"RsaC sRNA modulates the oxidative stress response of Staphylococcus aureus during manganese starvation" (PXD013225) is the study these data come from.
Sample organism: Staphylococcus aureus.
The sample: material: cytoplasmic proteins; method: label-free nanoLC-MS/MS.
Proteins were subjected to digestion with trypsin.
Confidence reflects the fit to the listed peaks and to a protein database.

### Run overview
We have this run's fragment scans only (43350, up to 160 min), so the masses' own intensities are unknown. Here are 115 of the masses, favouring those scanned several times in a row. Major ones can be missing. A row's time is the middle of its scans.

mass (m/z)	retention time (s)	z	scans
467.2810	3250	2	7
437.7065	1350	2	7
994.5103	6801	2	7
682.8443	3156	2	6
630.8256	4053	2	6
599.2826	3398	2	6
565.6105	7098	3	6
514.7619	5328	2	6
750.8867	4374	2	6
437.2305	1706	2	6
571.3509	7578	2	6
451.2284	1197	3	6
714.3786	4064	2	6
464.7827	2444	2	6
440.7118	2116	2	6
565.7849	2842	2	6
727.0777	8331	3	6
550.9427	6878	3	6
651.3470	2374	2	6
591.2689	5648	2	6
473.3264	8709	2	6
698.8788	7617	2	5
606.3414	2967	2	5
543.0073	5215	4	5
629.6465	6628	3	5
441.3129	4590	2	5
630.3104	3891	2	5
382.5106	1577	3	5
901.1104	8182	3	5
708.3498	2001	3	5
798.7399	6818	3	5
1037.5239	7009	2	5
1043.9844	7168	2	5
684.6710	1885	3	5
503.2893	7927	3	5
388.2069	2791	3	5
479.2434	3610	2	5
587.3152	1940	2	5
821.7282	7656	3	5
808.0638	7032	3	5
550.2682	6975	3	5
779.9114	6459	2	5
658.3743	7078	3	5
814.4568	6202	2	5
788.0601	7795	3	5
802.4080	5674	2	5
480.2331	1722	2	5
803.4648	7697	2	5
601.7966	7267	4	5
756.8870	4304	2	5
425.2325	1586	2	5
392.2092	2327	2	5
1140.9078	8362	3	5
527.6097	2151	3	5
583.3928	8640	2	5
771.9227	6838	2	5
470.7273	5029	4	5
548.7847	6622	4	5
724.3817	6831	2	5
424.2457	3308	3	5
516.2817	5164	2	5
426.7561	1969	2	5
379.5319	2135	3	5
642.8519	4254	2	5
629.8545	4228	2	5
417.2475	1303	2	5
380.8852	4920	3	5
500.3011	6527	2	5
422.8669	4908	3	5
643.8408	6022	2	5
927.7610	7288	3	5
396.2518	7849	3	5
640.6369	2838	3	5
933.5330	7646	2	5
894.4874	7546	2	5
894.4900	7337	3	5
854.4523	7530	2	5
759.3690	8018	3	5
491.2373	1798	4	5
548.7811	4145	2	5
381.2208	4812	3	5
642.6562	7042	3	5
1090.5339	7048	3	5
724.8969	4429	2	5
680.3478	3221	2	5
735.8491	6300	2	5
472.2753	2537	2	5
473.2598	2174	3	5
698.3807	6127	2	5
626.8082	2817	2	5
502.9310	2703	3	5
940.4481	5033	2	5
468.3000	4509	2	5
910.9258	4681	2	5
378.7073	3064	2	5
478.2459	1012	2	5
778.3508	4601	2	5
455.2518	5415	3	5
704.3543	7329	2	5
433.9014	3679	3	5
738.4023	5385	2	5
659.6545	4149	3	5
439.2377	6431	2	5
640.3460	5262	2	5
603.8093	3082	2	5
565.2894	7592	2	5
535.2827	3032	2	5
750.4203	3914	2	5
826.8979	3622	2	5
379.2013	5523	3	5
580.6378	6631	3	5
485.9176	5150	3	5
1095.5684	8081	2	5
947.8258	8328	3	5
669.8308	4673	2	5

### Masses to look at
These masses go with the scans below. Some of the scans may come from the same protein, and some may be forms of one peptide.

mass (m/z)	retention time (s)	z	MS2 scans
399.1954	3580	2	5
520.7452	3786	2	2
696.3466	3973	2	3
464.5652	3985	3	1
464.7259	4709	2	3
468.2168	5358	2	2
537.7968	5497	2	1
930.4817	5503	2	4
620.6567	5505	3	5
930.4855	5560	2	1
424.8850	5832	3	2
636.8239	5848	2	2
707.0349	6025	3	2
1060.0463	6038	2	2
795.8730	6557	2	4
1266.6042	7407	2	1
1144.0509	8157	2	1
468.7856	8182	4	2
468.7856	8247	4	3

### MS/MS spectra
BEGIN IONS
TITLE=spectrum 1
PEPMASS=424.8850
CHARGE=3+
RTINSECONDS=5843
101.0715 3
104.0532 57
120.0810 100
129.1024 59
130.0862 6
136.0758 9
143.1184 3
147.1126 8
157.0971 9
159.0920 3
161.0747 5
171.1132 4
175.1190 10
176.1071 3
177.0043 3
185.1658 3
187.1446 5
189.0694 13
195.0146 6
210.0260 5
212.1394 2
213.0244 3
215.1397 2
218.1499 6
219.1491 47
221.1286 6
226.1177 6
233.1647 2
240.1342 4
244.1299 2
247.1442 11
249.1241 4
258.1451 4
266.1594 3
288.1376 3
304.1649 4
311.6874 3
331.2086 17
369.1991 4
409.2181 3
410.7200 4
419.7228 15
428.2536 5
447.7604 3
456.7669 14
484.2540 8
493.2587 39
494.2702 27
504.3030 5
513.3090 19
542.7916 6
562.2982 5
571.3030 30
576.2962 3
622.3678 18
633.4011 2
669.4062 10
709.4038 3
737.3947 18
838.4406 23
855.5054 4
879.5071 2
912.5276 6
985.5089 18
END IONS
Sequences that fit:
1. MGVFTDKYGVR [99%]
Annotated peaks: 175.1190: y1 | 331.2086: y3 | 494.2702: y4 | 622.3678: y5 | 311.6874: y5^2+ | 737.3947: y6 | 369.1991: y6^2+ | 838.4406: y7 | 419.7228: y7^2+ | 985.5089: y8 | 493.2587: y8^2+ | 542.7916: y9^2+ | 571.3030: y10^2+ | 189.0694: b2 | 288.1376: b3 | 410.7200: y7-18^2+ | 484.2540: y8-18^2+ | 562.2982: y10-18^2+ | 161.0747: a2 | 129.1024: internal GV-28 | 157.0971: internal GV | 219.1491: internal VF-28 | 221.1286: internal FT-28 | 244.1299: internal DK | 247.1442: internal VF | 249.1241: internal FT | 304.1649: internal GVF | 104.0532: Imm-M | 120.0810: Imm-F | 136.0758: Imm-Y

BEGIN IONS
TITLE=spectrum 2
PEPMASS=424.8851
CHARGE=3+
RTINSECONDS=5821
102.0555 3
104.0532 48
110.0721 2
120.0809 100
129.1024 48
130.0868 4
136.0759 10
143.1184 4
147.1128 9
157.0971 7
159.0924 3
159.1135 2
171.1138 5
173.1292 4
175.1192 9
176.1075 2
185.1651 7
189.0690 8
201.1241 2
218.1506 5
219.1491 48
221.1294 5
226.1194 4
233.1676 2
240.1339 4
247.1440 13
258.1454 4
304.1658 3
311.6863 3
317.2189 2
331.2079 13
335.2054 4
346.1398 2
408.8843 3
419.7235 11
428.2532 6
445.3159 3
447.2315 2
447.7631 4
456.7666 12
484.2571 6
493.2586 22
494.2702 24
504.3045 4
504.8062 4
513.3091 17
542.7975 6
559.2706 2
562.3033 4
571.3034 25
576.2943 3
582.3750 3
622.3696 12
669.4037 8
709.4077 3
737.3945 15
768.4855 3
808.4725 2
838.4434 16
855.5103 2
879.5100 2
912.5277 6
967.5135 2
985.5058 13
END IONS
The same precursor as scan 1 and at about the same time. The peaks in common include that scan's y5^2+, y6, y7, y7^2+, y8, y8^2+, y9^2+ and y10^2+.
Sequences that fit:
1. MGVFTDKYGVR [99%]
Annotated peaks: 175.1192: y1 | 331.2079: y3 | 494.2702: y4 | 622.3696: y5 | 311.6863: y5^2+ | 737.3945: y6 | 838.4434: y7 | 419.7235: y7^2+ | 985.5058: y8 | 493.2586: y8^2+ | 542.7975: y9^2+ | 571.3034: y10^2+ | 189.0690: b2 | 967.5135: y8-18 | 484.2571: y8-18^2+ | 562.3033: y10-18^2+ | 129.1024: internal GV-28 | 157.0971: internal GV | 219.1491: internal VF-28 | 247.1440: internal VF | 304.1658: internal GVF | 104.0532: Imm-M | 120.0809: Imm-F | 136.0759: Imm-Y

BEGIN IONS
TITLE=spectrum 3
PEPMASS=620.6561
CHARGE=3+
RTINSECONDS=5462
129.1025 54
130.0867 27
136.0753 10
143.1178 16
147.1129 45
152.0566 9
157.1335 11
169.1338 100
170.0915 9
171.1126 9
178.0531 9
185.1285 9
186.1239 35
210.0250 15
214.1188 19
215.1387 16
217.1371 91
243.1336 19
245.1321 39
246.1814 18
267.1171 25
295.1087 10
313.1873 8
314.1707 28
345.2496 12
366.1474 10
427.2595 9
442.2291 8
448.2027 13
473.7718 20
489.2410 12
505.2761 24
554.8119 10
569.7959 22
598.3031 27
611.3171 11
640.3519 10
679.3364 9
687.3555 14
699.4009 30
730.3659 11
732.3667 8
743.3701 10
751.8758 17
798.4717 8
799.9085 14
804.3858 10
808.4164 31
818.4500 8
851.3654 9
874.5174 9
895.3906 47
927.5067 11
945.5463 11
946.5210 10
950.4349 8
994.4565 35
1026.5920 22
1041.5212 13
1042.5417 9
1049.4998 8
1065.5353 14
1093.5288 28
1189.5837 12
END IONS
Sequences that fit:
1. LMLEAIEQKDTVKNNN [90%]
Annotated peaks: 489.2410: y4 | 804.3858: y7 | 1189.5837: y10 | 687.3555: y12^2+ | 751.8758: y13^2+ | 808.4164: y14^2+ | 245.1321: b2 | 743.3701: y13-17^2+ | 799.9085: y14-17^2+ | 217.1371: a2 | 314.1707: internal LEA | 442.2291: internal AIEQ

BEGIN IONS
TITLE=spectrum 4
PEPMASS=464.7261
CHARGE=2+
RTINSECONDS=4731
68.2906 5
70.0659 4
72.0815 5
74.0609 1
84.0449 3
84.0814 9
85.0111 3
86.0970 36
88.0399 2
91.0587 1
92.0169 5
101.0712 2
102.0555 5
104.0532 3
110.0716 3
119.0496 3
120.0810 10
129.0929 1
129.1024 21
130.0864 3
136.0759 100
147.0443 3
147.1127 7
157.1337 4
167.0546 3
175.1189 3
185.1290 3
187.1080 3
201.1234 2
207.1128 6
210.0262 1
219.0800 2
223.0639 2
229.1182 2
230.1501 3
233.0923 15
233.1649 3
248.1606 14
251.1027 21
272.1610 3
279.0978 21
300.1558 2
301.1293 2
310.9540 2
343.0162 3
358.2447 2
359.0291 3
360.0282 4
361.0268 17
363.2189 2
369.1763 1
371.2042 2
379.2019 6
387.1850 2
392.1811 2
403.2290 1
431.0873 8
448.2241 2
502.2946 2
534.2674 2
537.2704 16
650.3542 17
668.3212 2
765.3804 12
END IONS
Sequences that fit:
1. YDLASMTK [99%]
Annotated peaks: 147.1127: y1 | 248.1606: y2 | 379.2019: y3 | 537.2704: y5 | 650.3542: y6 | 765.3804: y7 | 279.0978: b2 | 392.1811: b3 | 129.1024: y1-18 | 130.0864: y1-17 | 230.1501: y2-18 | 448.2241: y4-18 | 251.1027: a2 | 157.1337: internal LA-28 | 185.1290: internal LA | 201.1234: internal DL-28 | 219.0800: internal SM | 229.1182: internal DL | 272.1610: internal LAS | 300.1558: internal DLA | 387.1850: internal DLAS | 74.0609: Imm-T | 84.0814: Imm-K-17 | 86.0970: Imm-L/I | 88.0399: Imm-D | 104.0532: Imm-M | 136.0759: Imm-Y

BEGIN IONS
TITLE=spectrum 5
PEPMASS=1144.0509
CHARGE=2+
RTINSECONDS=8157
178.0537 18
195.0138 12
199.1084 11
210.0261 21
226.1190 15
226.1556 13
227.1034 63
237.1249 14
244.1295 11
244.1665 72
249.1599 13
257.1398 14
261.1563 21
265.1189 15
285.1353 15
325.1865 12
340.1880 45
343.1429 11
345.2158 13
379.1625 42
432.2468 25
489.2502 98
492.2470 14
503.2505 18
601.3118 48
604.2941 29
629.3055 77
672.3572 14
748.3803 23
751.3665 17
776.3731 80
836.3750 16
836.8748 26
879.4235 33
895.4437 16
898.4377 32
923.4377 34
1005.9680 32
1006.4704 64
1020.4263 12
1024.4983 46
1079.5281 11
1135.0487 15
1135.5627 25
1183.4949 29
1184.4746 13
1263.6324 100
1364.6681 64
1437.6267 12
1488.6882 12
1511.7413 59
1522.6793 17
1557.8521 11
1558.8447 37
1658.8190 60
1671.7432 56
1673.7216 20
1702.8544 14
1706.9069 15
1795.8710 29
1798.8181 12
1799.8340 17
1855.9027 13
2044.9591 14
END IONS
Sequences that fit:
1. TYNLHFFTPSSIGAFGDSTPK [99%]
Annotated peaks: 244.1665: y2 | 345.2158: y3 | 432.2468: y4 | 604.2941: y6 | 751.3665: y7 | 879.4235: y9 | 1079.5281: y11 | 1263.6324: y13 | 1364.6681: y14 | 1511.7413: y15 | 1658.8190: y16 | 1795.8710: y17 | 898.4377: y17^2+ | 265.1189: b2 | 379.1625: b3 | 492.2470: b4 | 629.3055: b5 | 776.3731: b6 | 923.4377: b7 | 1024.4983: b8 | 226.1556: y2-18 | 1006.4704: b8-18 | 237.1249: a2 | 601.3118: a5 | 748.3803: a6 | 895.4437: a7 | 1135.0487: p-18^2+ | 199.1084: internal TP | 257.1398: internal HF-28 | 285.1353: internal HF

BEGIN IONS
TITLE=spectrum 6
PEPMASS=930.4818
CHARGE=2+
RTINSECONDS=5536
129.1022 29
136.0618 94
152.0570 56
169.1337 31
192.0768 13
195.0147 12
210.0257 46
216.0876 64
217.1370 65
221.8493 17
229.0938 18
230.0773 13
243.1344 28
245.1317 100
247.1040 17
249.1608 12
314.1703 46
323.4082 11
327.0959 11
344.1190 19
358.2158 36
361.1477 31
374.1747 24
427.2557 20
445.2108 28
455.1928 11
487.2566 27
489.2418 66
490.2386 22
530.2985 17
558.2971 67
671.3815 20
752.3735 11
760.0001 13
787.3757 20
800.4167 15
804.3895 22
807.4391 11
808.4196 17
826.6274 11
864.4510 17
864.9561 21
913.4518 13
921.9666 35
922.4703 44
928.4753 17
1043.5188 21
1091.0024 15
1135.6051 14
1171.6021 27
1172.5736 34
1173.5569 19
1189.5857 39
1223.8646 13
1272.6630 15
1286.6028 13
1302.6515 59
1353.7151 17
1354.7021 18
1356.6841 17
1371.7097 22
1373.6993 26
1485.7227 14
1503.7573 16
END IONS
Same neutral mass as scan 3, in a different charge state. Shared peaks include scan 3's b2, y4, y7, y10 and y14^2+.
Sequences that fit:
1. LMLEAIEQKDTVKNNN [99%]
Annotated peaks: 247.1040: y2 | 361.1477: y3 | 489.2418: y4 | 804.3895: y7 | 1189.5857: y10 | 1302.6515: y11 | 1373.6993: y12 | 808.4196: y14^2+ | 245.1317: b2 | 358.2158: b3 | 487.2566: b4 | 558.2971: b5 | 671.3815: b6 | 800.4167: b7 | 928.4753: b8 | 1171.6021: b10 | 1272.6630: b11 | 1371.7097: b12 | 807.4391: b14^2+ | 864.4510: b15^2+ | 229.0938: y2-18 | 230.0773: y2-17 | 344.1190: y3-17 | 1043.5188: y9-17 | 1172.5736: y10-17 | 1356.6841: y12-17 | 1485.7227: y13-17 | 1353.7151: b12-18 | 1354.7021: b12-17 | 217.1370: a2 | 530.2985: a5 | 921.9666: p-17^2+ | 243.1344: internal LE | 314.1703: internal LEA | 374.1747: internal MLE | 427.2557: internal LEAI | 445.2108: internal MLEA | 864.9561: b15^2+ 13C | 922.4703: p-17^2+ 13C

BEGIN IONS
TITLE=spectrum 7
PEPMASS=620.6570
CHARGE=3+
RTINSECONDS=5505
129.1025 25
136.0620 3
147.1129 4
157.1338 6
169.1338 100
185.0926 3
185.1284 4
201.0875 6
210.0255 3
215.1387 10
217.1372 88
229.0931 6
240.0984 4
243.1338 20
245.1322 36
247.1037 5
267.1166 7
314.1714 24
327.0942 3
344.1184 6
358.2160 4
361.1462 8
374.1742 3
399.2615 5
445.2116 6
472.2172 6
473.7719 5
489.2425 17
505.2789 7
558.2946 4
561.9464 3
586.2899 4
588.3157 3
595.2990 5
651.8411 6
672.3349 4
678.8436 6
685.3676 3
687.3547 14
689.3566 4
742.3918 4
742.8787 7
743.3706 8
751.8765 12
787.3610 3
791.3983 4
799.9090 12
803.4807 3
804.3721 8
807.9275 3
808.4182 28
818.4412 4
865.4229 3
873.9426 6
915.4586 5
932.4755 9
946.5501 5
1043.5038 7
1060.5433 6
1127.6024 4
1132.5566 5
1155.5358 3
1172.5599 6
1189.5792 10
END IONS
The same neutral mass as scan 6, at another charge. Shared peaks include that scan's b2, b3, b5, y2, y3, y4, y10 and y14^2+.
Sequences that fit:
1. LMLEAIEQKDTVKNNN [99%]
Annotated peaks: 247.1037: y2 | 361.1462: y3 | 489.2425: y4 | 588.3157: y5 | 689.3566: y6 | 932.4755: y8 | 1060.5433: y9 | 1189.5792: y10 | 595.2990: y10^2+ | 651.8411: y11^2+ | 687.3547: y12^2+ | 751.8765: y13^2+ | 808.4182: y14^2+ | 873.9426: y15^2+ | 245.1322: b2 | 358.2160: b3 | 558.2946: b5 | 229.0931: y2-18 | 344.1184: y3-17 | 472.2172: y4-17 | 672.3349: y6-17 | 787.3610: y7-17 | 915.4586: y8-17 | 1043.5038: y9-17 | 1172.5599: y10-17 | 586.2899: y10-18^2+ | 678.8436: y12-17^2+ | 742.8787: y13-18^2+ | 743.3706: y13-17^2+ | 799.9090: y14-17^2+ | 865.4229: y15-17^2+ | 217.1372: a2 | 157.1338: internal AI-28 | 185.1284: internal AI | 201.0875: internal EA | 215.1387: internal LE-28 | 243.1338: internal LE | 314.1714: internal LEA | 374.1742: internal MLE | 445.2116: internal MLEA

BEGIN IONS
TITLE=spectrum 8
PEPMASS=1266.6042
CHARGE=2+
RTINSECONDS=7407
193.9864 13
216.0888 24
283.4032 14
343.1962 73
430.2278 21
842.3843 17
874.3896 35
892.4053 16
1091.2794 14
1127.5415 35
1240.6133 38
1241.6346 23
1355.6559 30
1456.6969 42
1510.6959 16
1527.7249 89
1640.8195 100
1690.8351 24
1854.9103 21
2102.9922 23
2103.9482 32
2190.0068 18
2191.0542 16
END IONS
Sequences that fit:
1. EIYGTDNVLATDIREPEADSPVQ [90%]
Annotated peaks: 343.1962: y3 | 430.2278: y4 | 842.3843: y8 | 1127.5415: y10 | 1240.6133: y11 | 1355.6559: y12 | 1456.6969: y13 | 1527.7249: y14 | 1640.8195: y15 | 892.4053: b8 | 1690.8351: b15 | 2102.9922: b19 | 2190.0068: b20 | 1510.6959: y14-17 | 874.3896: b8-18

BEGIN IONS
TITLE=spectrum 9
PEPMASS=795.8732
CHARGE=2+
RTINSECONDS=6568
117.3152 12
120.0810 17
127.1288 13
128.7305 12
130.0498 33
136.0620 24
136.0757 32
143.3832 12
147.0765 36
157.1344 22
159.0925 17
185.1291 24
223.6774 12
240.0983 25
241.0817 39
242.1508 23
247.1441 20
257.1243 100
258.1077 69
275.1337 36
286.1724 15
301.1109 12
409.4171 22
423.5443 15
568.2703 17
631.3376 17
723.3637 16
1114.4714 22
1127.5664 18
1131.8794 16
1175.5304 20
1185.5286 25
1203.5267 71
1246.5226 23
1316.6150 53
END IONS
Sequences that fit:
1. WMLHGQDYTAIQQ [90%]
Annotated peaks: 147.0765: y1 | 275.1337: y2 | 723.3637: y6 | 568.2703: b4 | 1203.5267: b10 | 1316.6150: b11 | 130.0498: y1-17 | 257.1243: y2-18 | 258.1077: y2-17 | 1114.4714: b9-18 | 1185.5286: b10-18 | 1175.5304: a10 | 157.1344: internal AI-28 | 185.1291: internal AI | 242.1508: internal IQ | 136.0757: Imm-Y | 159.0925: Imm-W

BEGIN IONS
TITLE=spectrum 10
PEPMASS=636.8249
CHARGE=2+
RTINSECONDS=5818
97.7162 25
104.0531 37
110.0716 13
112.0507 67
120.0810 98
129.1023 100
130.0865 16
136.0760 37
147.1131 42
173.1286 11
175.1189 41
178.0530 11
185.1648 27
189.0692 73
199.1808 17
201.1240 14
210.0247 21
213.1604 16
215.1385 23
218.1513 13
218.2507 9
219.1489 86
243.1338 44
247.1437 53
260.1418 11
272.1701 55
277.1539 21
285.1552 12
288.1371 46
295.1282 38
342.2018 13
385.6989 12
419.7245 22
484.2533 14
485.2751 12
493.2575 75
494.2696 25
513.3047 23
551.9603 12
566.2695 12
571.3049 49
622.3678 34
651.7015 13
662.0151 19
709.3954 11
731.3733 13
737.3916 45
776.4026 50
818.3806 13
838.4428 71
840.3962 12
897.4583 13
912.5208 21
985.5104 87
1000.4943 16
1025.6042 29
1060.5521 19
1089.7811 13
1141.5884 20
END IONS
Same neutral mass as scan 2, in a different charge state and at about the same time. The peaks in common include that scan's y4, y5, y6, y7, y7^2+, y8, y8^2+ and y10^2+.
Sequences that fit:
1. MGVFTDKYGVR [99%]
Annotated peaks: 175.1189: y1 | 494.2696: y4 | 622.3678: y5 | 737.3916: y6 | 838.4428: y7 | 419.7245: y7^2+ | 985.5104: y8 | 493.2575: y8^2+ | 1141.5884: y10 | 571.3049: y10^2+ | 189.0692: b2 | 288.1371: b3 | 484.2533: y8-18^2+ | 260.1418: a3 | 219.1489: internal VF-28 | 247.1437: internal VF | 104.0531: Imm-M | 120.0810: Imm-F | 136.0760: Imm-Y

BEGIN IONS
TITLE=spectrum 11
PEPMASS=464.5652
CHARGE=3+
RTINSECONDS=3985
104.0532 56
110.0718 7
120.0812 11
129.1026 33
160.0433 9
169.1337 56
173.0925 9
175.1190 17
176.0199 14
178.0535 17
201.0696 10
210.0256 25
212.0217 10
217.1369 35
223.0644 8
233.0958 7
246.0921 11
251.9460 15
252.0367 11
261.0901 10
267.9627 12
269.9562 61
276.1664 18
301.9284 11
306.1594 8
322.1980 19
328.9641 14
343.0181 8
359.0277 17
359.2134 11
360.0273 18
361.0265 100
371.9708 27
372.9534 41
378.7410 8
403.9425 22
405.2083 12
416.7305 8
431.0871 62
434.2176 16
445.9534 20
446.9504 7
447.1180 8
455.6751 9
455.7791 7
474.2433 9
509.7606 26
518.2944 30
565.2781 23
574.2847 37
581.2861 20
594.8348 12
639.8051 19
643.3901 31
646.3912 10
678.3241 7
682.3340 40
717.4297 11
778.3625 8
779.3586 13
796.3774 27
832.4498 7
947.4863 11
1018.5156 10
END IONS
Sequences that fit:
1. LMEADDAKLETR [99%]
Annotated peaks: 175.1190: y1 | 276.1664: y2 | 405.2083: y3 | 518.2944: y4 | 646.3912: y5 | 717.4297: y6 | 359.2134: y6^2+ | 832.4498: y7 | 416.7305: y7^2+ | 947.4863: y8 | 474.2433: y8^2+ | 1018.5156: y9 | 509.7606: y9^2+ | 574.2847: y10^2+ | 639.8051: y11^2+ | 565.2781: y10-18^2+ | 217.1369: a2 | 104.0532: Imm-M

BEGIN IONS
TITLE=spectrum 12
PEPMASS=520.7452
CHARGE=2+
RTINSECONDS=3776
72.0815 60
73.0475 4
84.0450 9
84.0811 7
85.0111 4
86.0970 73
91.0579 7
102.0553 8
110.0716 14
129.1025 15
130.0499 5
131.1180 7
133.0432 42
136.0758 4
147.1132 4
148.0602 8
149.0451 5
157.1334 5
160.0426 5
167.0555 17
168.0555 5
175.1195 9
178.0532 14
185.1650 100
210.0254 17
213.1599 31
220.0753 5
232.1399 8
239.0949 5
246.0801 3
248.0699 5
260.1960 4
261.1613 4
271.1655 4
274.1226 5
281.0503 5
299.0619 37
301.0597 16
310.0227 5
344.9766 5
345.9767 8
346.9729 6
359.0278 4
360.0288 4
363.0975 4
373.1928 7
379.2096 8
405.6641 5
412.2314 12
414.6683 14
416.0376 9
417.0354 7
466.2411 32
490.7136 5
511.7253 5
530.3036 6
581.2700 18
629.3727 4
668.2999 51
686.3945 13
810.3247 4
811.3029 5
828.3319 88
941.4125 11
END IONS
Sequences that fit:
1. VLC[+57.0215]SDSFGR [99%]
Annotated peaks: 175.1195: y1 | 232.1399: y2 | 379.2096: y3 | 466.2411: y4 | 581.2700: y5 | 668.2999: y6 | 828.3319: y7 | 414.6683: y7^2+ | 941.4125: y8 | 213.1599: b2 | 373.1928: b3 | 810.3247: y7-18 | 811.3029: y7-17 | 405.6641: y7-18^2+ | 185.1650: a2 | 220.0753: internal C[+57.0215]S-28 | 248.0699: internal C[+57.0215]S | 274.1226: internal LC[+57.0215] | 363.0975: internal C[+57.0215]SD | 72.0815: Imm-V | 86.0970: Imm-L/I | 133.0432: Imm-C(cam)

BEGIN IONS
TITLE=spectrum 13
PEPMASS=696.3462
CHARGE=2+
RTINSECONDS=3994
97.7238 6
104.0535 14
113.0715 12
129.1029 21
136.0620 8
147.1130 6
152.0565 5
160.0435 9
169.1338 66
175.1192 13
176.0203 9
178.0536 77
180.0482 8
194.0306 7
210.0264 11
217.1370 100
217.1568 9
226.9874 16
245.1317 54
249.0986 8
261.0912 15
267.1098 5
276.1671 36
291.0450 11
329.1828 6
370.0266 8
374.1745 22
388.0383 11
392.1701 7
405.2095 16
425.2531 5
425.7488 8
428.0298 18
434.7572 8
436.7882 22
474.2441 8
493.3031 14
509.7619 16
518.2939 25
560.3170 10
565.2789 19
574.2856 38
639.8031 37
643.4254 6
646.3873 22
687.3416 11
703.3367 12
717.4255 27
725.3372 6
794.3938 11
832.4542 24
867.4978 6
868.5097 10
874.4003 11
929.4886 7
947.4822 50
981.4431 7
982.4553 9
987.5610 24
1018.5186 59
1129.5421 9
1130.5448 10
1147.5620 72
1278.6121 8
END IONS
Same neutral mass as scan 11, in a different charge state and at about the same time. Shared peaks include scan 11's y6, y7, y8, y8^2+, y9, y9^2+, y10^2+ and y11^2+.
Sequences that fit:
1. LMEADDAKLETR [99%]
Annotated peaks: 175.1192: y1 | 276.1671: y2 | 405.2095: y3 | 518.2939: y4 | 646.3873: y5 | 717.4255: y6 | 832.4542: y7 | 947.4822: y8 | 474.2441: y8^2+ | 1018.5186: y9 | 509.7619: y9^2+ | 1147.5620: y10 | 574.2856: y10^2+ | 1278.6121: y11 | 639.8031: y11^2+ | 245.1317: b2 | 374.1745: b3 | 874.4003: b8 | 1129.5421: y10-18 | 1130.5448: y10-17 | 565.2789: y10-18^2+ | 217.1370: a2 | 687.3416: p-18^2+ | 261.0912: internal ME | 104.0535: Imm-M

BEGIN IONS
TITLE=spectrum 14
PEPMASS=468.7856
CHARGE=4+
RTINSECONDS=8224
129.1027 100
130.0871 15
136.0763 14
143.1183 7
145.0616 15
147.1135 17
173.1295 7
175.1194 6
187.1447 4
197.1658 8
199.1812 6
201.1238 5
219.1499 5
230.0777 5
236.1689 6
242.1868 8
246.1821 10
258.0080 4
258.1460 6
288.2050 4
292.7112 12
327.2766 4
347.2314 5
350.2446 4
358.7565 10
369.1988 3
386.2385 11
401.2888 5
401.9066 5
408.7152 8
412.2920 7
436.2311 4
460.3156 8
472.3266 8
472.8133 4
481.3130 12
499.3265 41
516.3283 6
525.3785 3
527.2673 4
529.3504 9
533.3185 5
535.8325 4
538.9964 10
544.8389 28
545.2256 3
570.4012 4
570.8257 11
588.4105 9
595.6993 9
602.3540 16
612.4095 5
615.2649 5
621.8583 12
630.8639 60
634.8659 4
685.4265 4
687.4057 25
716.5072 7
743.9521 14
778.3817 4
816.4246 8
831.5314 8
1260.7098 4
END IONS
Sequences that fit: none found

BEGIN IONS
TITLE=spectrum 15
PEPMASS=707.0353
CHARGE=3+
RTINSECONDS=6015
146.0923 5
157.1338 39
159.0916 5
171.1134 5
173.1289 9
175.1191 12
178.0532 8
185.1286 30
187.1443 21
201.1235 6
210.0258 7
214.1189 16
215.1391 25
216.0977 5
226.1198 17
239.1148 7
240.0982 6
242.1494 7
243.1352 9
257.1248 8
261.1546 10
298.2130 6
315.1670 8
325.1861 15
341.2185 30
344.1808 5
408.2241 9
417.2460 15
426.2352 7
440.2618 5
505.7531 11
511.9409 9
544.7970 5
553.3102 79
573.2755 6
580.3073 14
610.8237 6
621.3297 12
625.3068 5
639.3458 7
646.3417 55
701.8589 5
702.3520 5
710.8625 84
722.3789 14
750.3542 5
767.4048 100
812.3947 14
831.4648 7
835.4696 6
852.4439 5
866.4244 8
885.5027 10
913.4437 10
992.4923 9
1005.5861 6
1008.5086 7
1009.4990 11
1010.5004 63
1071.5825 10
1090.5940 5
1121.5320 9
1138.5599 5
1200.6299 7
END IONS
Sequences that fit:
1. VNTPQVTIQQPTTMYGVNK [99%]
Annotated peaks: 261.1546: y2 | 417.2460: y4 | 580.3073: y5 | 812.3947: y7 | 913.4437: y8 | 1010.5004: y9 | 505.7531: y9^2+ | 1138.5599: y10 | 214.1189: b2 | 315.1670: b3 | 639.3458: b6 | 992.4923: y9-18 | 1121.5320: y10-17 | 621.3297: b6-18 | 722.3789: b7-18 | 835.4696: b8-18 | 325.1861: internal PQV | 426.2352: internal TPQV

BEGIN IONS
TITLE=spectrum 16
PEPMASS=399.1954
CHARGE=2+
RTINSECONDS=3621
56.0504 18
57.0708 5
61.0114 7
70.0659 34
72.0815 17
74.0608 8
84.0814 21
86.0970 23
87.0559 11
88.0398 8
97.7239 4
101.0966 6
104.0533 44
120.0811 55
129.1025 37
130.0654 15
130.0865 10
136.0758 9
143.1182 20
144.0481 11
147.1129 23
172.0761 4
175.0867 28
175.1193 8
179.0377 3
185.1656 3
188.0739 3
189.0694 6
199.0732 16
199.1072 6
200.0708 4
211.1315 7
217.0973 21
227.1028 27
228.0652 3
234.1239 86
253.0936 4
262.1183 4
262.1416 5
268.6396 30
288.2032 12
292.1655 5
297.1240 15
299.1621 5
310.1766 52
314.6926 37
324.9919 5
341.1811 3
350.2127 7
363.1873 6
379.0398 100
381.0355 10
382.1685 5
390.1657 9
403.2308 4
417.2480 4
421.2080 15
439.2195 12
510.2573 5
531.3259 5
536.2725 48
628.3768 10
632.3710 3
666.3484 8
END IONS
Compared with scan 1, this peptide measures about 475.26 Da lighter. Shared peaks include that scan's b2. Shifted by that mass: that scan's y5 to 147.1129 (y1 here), y6 to 262.1416 (y2 here), y7 to 363.1873 (y3 here), y8 to 510.2573 (y4 here).
Sequences that fit:
1. MGVFTDK [99%]
Annotated peaks: 147.1129: y1 | 262.1416: y2 | 363.1873: y3 | 510.2573: y4 | 666.3484: y6 | 189.0694: b2 | 129.1025: y1-18 | 130.0865: y1-17 | 72.0815: Imm-V | 74.0608: Imm-T | 84.0814: Imm-K-17 | 88.0398: Imm-D | 104.0533: Imm-M | 120.0811: Imm-F

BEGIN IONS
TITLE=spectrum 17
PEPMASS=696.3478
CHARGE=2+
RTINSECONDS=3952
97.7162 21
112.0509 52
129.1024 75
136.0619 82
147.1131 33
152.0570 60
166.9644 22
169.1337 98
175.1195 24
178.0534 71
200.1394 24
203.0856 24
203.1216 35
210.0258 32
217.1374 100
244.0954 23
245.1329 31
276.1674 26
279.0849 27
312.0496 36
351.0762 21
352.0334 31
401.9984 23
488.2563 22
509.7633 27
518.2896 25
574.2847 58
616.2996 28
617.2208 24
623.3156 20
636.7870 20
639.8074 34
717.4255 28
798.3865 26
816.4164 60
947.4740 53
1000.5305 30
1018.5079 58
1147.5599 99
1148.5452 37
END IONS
Same precursor as scan 13. Shared peaks include that scan's y4, y6, y8, y9, y9^2+, y10, y10^2+ and y11^2+.
Sequences that fit:
1. LMEADDAKLETR [99%]
Annotated peaks: 175.1195: y1 | 276.1674: y2 | 518.2896: y4 | 717.4255: y6 | 947.4740: y8 | 1018.5079: y9 | 509.7633: y9^2+ | 1147.5599: y10 | 574.2847: y10^2+ | 639.8074: y11^2+ | 245.1329: b2 | 217.1374: a2

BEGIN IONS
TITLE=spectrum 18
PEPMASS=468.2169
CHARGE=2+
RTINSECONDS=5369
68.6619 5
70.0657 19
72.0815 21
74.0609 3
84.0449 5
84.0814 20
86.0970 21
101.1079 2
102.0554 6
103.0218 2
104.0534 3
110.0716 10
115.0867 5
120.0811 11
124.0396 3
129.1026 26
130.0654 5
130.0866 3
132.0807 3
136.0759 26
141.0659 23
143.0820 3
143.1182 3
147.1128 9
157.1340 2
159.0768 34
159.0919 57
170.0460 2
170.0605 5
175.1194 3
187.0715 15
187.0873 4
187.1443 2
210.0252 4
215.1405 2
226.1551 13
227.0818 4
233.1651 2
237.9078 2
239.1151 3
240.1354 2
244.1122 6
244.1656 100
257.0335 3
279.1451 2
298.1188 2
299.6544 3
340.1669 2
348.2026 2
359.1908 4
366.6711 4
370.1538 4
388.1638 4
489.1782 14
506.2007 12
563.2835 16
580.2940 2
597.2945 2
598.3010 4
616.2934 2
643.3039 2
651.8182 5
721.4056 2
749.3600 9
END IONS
Sequences that fit:
1. GEWGFDPK [99%]
Annotated peaks: 147.1128: y1 | 244.1656: y2 | 359.1908: y3 | 563.2835: y5 | 749.3600: y6 | 187.0715: b2 | 129.1026: y1-18 | 130.0866: y1-17 | 226.1551: y2-18 | 366.6711: y6-17^2+ | 159.0768: a2 | 506.2007: internal WGFD | 70.0657: Imm-P | 84.0449: Imm-E-18 | 84.0814: Imm-K-17 | 101.1079: Imm-K | 102.0554: Imm-E | 120.0811: Imm-F | 159.0919: Imm-W

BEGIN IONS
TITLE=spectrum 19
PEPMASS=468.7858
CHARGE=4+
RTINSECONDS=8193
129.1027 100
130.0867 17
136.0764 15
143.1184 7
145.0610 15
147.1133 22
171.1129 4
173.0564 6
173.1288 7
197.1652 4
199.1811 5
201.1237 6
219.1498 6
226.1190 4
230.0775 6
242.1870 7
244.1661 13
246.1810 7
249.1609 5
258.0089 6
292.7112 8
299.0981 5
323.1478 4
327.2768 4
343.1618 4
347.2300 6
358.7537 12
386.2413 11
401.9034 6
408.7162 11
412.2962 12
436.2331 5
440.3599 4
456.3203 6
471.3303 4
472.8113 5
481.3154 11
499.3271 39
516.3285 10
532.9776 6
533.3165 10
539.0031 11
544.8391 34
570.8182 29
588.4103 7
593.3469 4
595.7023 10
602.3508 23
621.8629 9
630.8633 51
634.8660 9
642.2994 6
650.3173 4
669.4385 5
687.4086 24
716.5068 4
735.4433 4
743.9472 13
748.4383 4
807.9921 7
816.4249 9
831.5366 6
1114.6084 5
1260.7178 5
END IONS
Sequences that fit: not identified

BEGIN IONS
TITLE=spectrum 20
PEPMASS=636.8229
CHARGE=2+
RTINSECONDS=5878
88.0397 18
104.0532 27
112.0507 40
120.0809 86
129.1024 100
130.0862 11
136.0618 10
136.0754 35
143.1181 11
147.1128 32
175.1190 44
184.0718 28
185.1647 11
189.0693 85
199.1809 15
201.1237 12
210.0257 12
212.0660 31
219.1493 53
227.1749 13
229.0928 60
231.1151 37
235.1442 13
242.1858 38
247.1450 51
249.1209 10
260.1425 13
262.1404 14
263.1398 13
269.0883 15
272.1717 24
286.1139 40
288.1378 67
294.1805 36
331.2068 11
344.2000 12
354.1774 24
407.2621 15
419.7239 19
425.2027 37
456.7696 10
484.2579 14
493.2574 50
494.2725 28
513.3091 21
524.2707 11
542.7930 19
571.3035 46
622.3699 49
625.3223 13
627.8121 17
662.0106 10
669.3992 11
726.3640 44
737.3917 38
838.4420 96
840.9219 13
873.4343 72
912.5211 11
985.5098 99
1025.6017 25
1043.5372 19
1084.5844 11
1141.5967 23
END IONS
The same neutral mass as scan 1, at another charge. Recurring here: scan 1's y5, y6, y7, y7^2+, y8, y8^2+, y9^2+ and y10^2+.
Sequences that fit:
1. MGVFTDKYGVR [99%]
Annotated peaks: 175.1190: y1 | 331.2068: y3 | 494.2725: y4 | 622.3699: y5 | 737.3917: y6 | 838.4420: y7 | 419.7239: y7^2+ | 985.5098: y8 | 493.2574: y8^2+ | 1084.5844: y9 | 542.7930: y9^2+ | 1141.5967: y10 | 571.3035: y10^2+ | 189.0693: b2 | 288.1378: b3 | 484.2579: y8-18^2+ | 260.1425: a3 | 219.1493: internal VF-28 | 247.1450: internal VF | 88.0397: Imm-D | 104.0532: Imm-M | 120.0809: Imm-F | 136.0754: Imm-Y

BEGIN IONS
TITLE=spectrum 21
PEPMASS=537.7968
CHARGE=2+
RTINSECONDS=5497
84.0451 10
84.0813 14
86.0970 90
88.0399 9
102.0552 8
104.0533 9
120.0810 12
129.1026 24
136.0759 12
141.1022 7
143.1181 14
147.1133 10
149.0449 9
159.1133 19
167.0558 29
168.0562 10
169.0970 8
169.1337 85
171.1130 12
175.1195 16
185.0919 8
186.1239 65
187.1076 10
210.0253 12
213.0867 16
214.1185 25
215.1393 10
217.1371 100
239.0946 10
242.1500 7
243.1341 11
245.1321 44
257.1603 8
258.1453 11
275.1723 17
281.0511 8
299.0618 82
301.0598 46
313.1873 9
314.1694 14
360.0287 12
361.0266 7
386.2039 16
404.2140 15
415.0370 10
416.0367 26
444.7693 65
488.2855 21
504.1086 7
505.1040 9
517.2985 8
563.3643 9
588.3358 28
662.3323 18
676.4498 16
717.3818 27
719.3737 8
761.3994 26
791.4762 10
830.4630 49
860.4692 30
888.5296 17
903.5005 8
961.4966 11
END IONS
Compared with scan 6, the neutral mass is about 785.37 Da lighter. Recurring here: that scan's b2. Moved by the same mass: scan 6's y10 to 404.2140 (y3 here), y12 to 588.3358 (y5 here).
Sequences that fit:
1. LMLEAIEQK [99%]
Annotated peaks: 147.1133: y1 | 275.1723: y2 | 404.2140: y3 | 517.2985: y4 | 588.3358: y5 | 717.3818: y6 | 830.4630: y7 | 961.4966: y8 | 245.1321: b2 | 129.1026: y1-18 | 257.1603: y2-18 | 258.1453: y2-17 | 386.2039: y3-18 | 217.1371: a2 | 314.1694: internal LEA | 84.0451: Imm-E-18 | 84.0813: Imm-K-17 | 86.0970: Imm-L/I | 102.0552: Imm-E | 104.0533: Imm-M

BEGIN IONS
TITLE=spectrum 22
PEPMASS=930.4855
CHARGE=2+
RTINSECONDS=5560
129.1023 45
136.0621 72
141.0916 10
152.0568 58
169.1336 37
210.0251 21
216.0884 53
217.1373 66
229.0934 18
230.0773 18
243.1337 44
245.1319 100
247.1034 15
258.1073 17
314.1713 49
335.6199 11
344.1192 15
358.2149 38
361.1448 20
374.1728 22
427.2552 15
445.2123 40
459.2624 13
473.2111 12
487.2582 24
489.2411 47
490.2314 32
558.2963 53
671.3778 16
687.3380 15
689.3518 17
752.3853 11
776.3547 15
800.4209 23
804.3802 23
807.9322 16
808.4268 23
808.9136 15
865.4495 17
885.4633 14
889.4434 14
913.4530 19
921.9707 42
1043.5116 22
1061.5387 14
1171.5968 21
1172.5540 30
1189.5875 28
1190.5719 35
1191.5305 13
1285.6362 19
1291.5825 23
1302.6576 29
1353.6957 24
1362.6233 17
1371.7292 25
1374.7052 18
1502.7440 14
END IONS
The same neutral mass as scan 7, at another charge. The peaks in common include that scan's b3, b5, y2, y3, y4, y6, y10 and y14^2+.
Sequences that fit:
1. LMLEAIEQKDTVKNNN [90%]
Annotated peaks: 247.1034: y2 | 361.1448: y3 | 489.2411: y4 | 689.3518: y6 | 804.3802: y7 | 1189.5875: y10 | 1302.6576: y11 | 1502.7440: y13 | 808.4268: y14^2+ | 245.1319: b2 | 358.2149: b3 | 487.2582: b4 | 558.2963: b5 | 671.3778: b6 | 800.4209: b7 | 1171.5968: b10 | 1371.7292: b12 | 229.0934: y2-18 | 230.0773: y2-17 | 344.1192: y3-17 | 1043.5116: y9-17 | 1172.5540: y10-17 | 1285.6362: y11-17 | 1353.6957: b12-18 | 217.1373: a2 | 459.2624: a4 | 921.9707: p-17^2+ | 243.1337: internal LE | 258.1073: internal EQ | 314.1713: internal LEA | 374.1728: internal MLE | 427.2552: internal LEAI | 445.2123: internal MLEA

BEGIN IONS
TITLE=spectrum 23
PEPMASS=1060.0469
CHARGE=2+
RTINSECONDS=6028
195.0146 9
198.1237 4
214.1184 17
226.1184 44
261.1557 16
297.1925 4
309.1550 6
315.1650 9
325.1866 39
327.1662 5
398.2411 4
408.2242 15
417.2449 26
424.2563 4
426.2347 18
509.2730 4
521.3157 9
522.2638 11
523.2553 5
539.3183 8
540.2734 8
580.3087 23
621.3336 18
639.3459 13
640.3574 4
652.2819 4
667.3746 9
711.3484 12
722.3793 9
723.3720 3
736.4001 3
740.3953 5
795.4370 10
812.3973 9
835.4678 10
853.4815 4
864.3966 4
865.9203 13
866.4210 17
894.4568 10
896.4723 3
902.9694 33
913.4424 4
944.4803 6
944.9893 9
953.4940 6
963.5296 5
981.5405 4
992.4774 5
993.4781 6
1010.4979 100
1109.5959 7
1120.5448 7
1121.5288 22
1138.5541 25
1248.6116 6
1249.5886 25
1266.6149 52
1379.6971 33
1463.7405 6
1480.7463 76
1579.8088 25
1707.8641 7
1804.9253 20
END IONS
Same neutral mass as scan 15, at another charge and at about the same time. The peaks in common include scan 15's b6, y2, y4, y5, y7, y8, y9 and y10.
Sequences that fit:
1. VNTPQVTIQQPTTMYGVNK [99%]
Annotated peaks: 261.1557: y2 | 417.2449: y4 | 580.3087: y5 | 711.3484: y6 | 812.3973: y7 | 913.4424: y8 | 1010.4979: y9 | 1138.5541: y10 | 1266.6149: y11 | 1379.6971: y12 | 1480.7463: y13 | 1579.8088: y14 | 1707.8641: y15 | 1804.9253: y16 | 902.9694: y16^2+ | 953.4940: y17^2+ | 214.1184: b2 | 315.1650: b3 | 540.2734: b5 | 639.3459: b6 | 740.3953: b7 | 853.4815: b8 | 981.5405: b9 | 1109.5959: b10 | 992.4774: y9-18 | 993.4781: y9-17 | 1120.5448: y10-18 | 1121.5288: y10-17 | 1248.6116: y11-18 | 1249.5886: y11-17 | 894.4568: y16-17^2+ | 944.4803: y17-18^2+ | 522.2638: b5-18 | 523.2553: b5-17 | 621.3336: b6-18 | 722.3793: b7-18 | 723.3720: b7-17 | 835.4678: b8-18 | 963.5296: b9-18 | 198.1237: internal PQ-28 | 226.1184: internal PQ | 309.1550: internal TPQ-18 | 325.1866: internal PQV | 327.1662: internal TPQ | 426.2347: internal TPQV | 539.3183: internal PQVTI | 667.3746: internal PQVTIQ | 944.9893: y17-18^2+ 13C

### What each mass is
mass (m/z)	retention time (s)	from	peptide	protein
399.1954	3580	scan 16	MGVFTDK	VOC family protein (A0A6A9GRF0)
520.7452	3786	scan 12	VLC[+57.0215]SDSFGR	VOC family protein (A0A6A9GRF0)
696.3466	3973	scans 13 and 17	LMEADDAKLETR	SAV0553
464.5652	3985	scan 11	LMEADDAKLETR	SAV0553
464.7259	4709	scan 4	YDLASMTK	SAV0553
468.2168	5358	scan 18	GEWGFDPK	SAV0553
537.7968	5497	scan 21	LMLEAIEQK	SAV0553
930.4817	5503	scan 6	LMLEAIEQKDTVKNNN	SAV0553
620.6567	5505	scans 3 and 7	LMLEAIEQKDTVKNNN	SAV0553
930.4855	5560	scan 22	LMLEAIEQKDTVKNNN	SAV0553
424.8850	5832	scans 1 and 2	MGVFTDKYGVR	VOC family protein (A0A6A9GRF0)
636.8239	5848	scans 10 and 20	MGVFTDKYGVR	VOC family protein (A0A6A9GRF0)
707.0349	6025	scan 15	VNTPQVTIQQPTTMYGVNK	SAV0553
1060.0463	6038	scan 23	VNTPQVTIQQPTTMYGVNK	SAV0553
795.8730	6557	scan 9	WMLHGQDYTAIQQ	VOC family protein (A0A6A9GRF0)
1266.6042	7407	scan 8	EIYGTDNVLATDIREPEADSPVQ	SAV0553
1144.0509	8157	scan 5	TYNLHFFTPSSIGAFGDSTPK	SAV0553
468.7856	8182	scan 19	unknown	-
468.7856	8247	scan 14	unknown	-

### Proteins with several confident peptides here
- Scans 1, 2, 9, 10, 12, 16 and 20: 4 peptides of VOC family protein (GAY51_00665, A0A6A9GRF0). These scans cover residues 65-73 and 126-149 of its 149 residues.
- Scans 3, 4, 5, 6, 7, 8, 11, 13, 15, 17, 18, 21, 22 and 23: 8 peptides of Uncharacterized epimerase/dehydratase SAV0553 (SAV0553, Q99W56). These scans cover residues 23-45, 107-146, 225-236 and 290-321 of its 321 residues.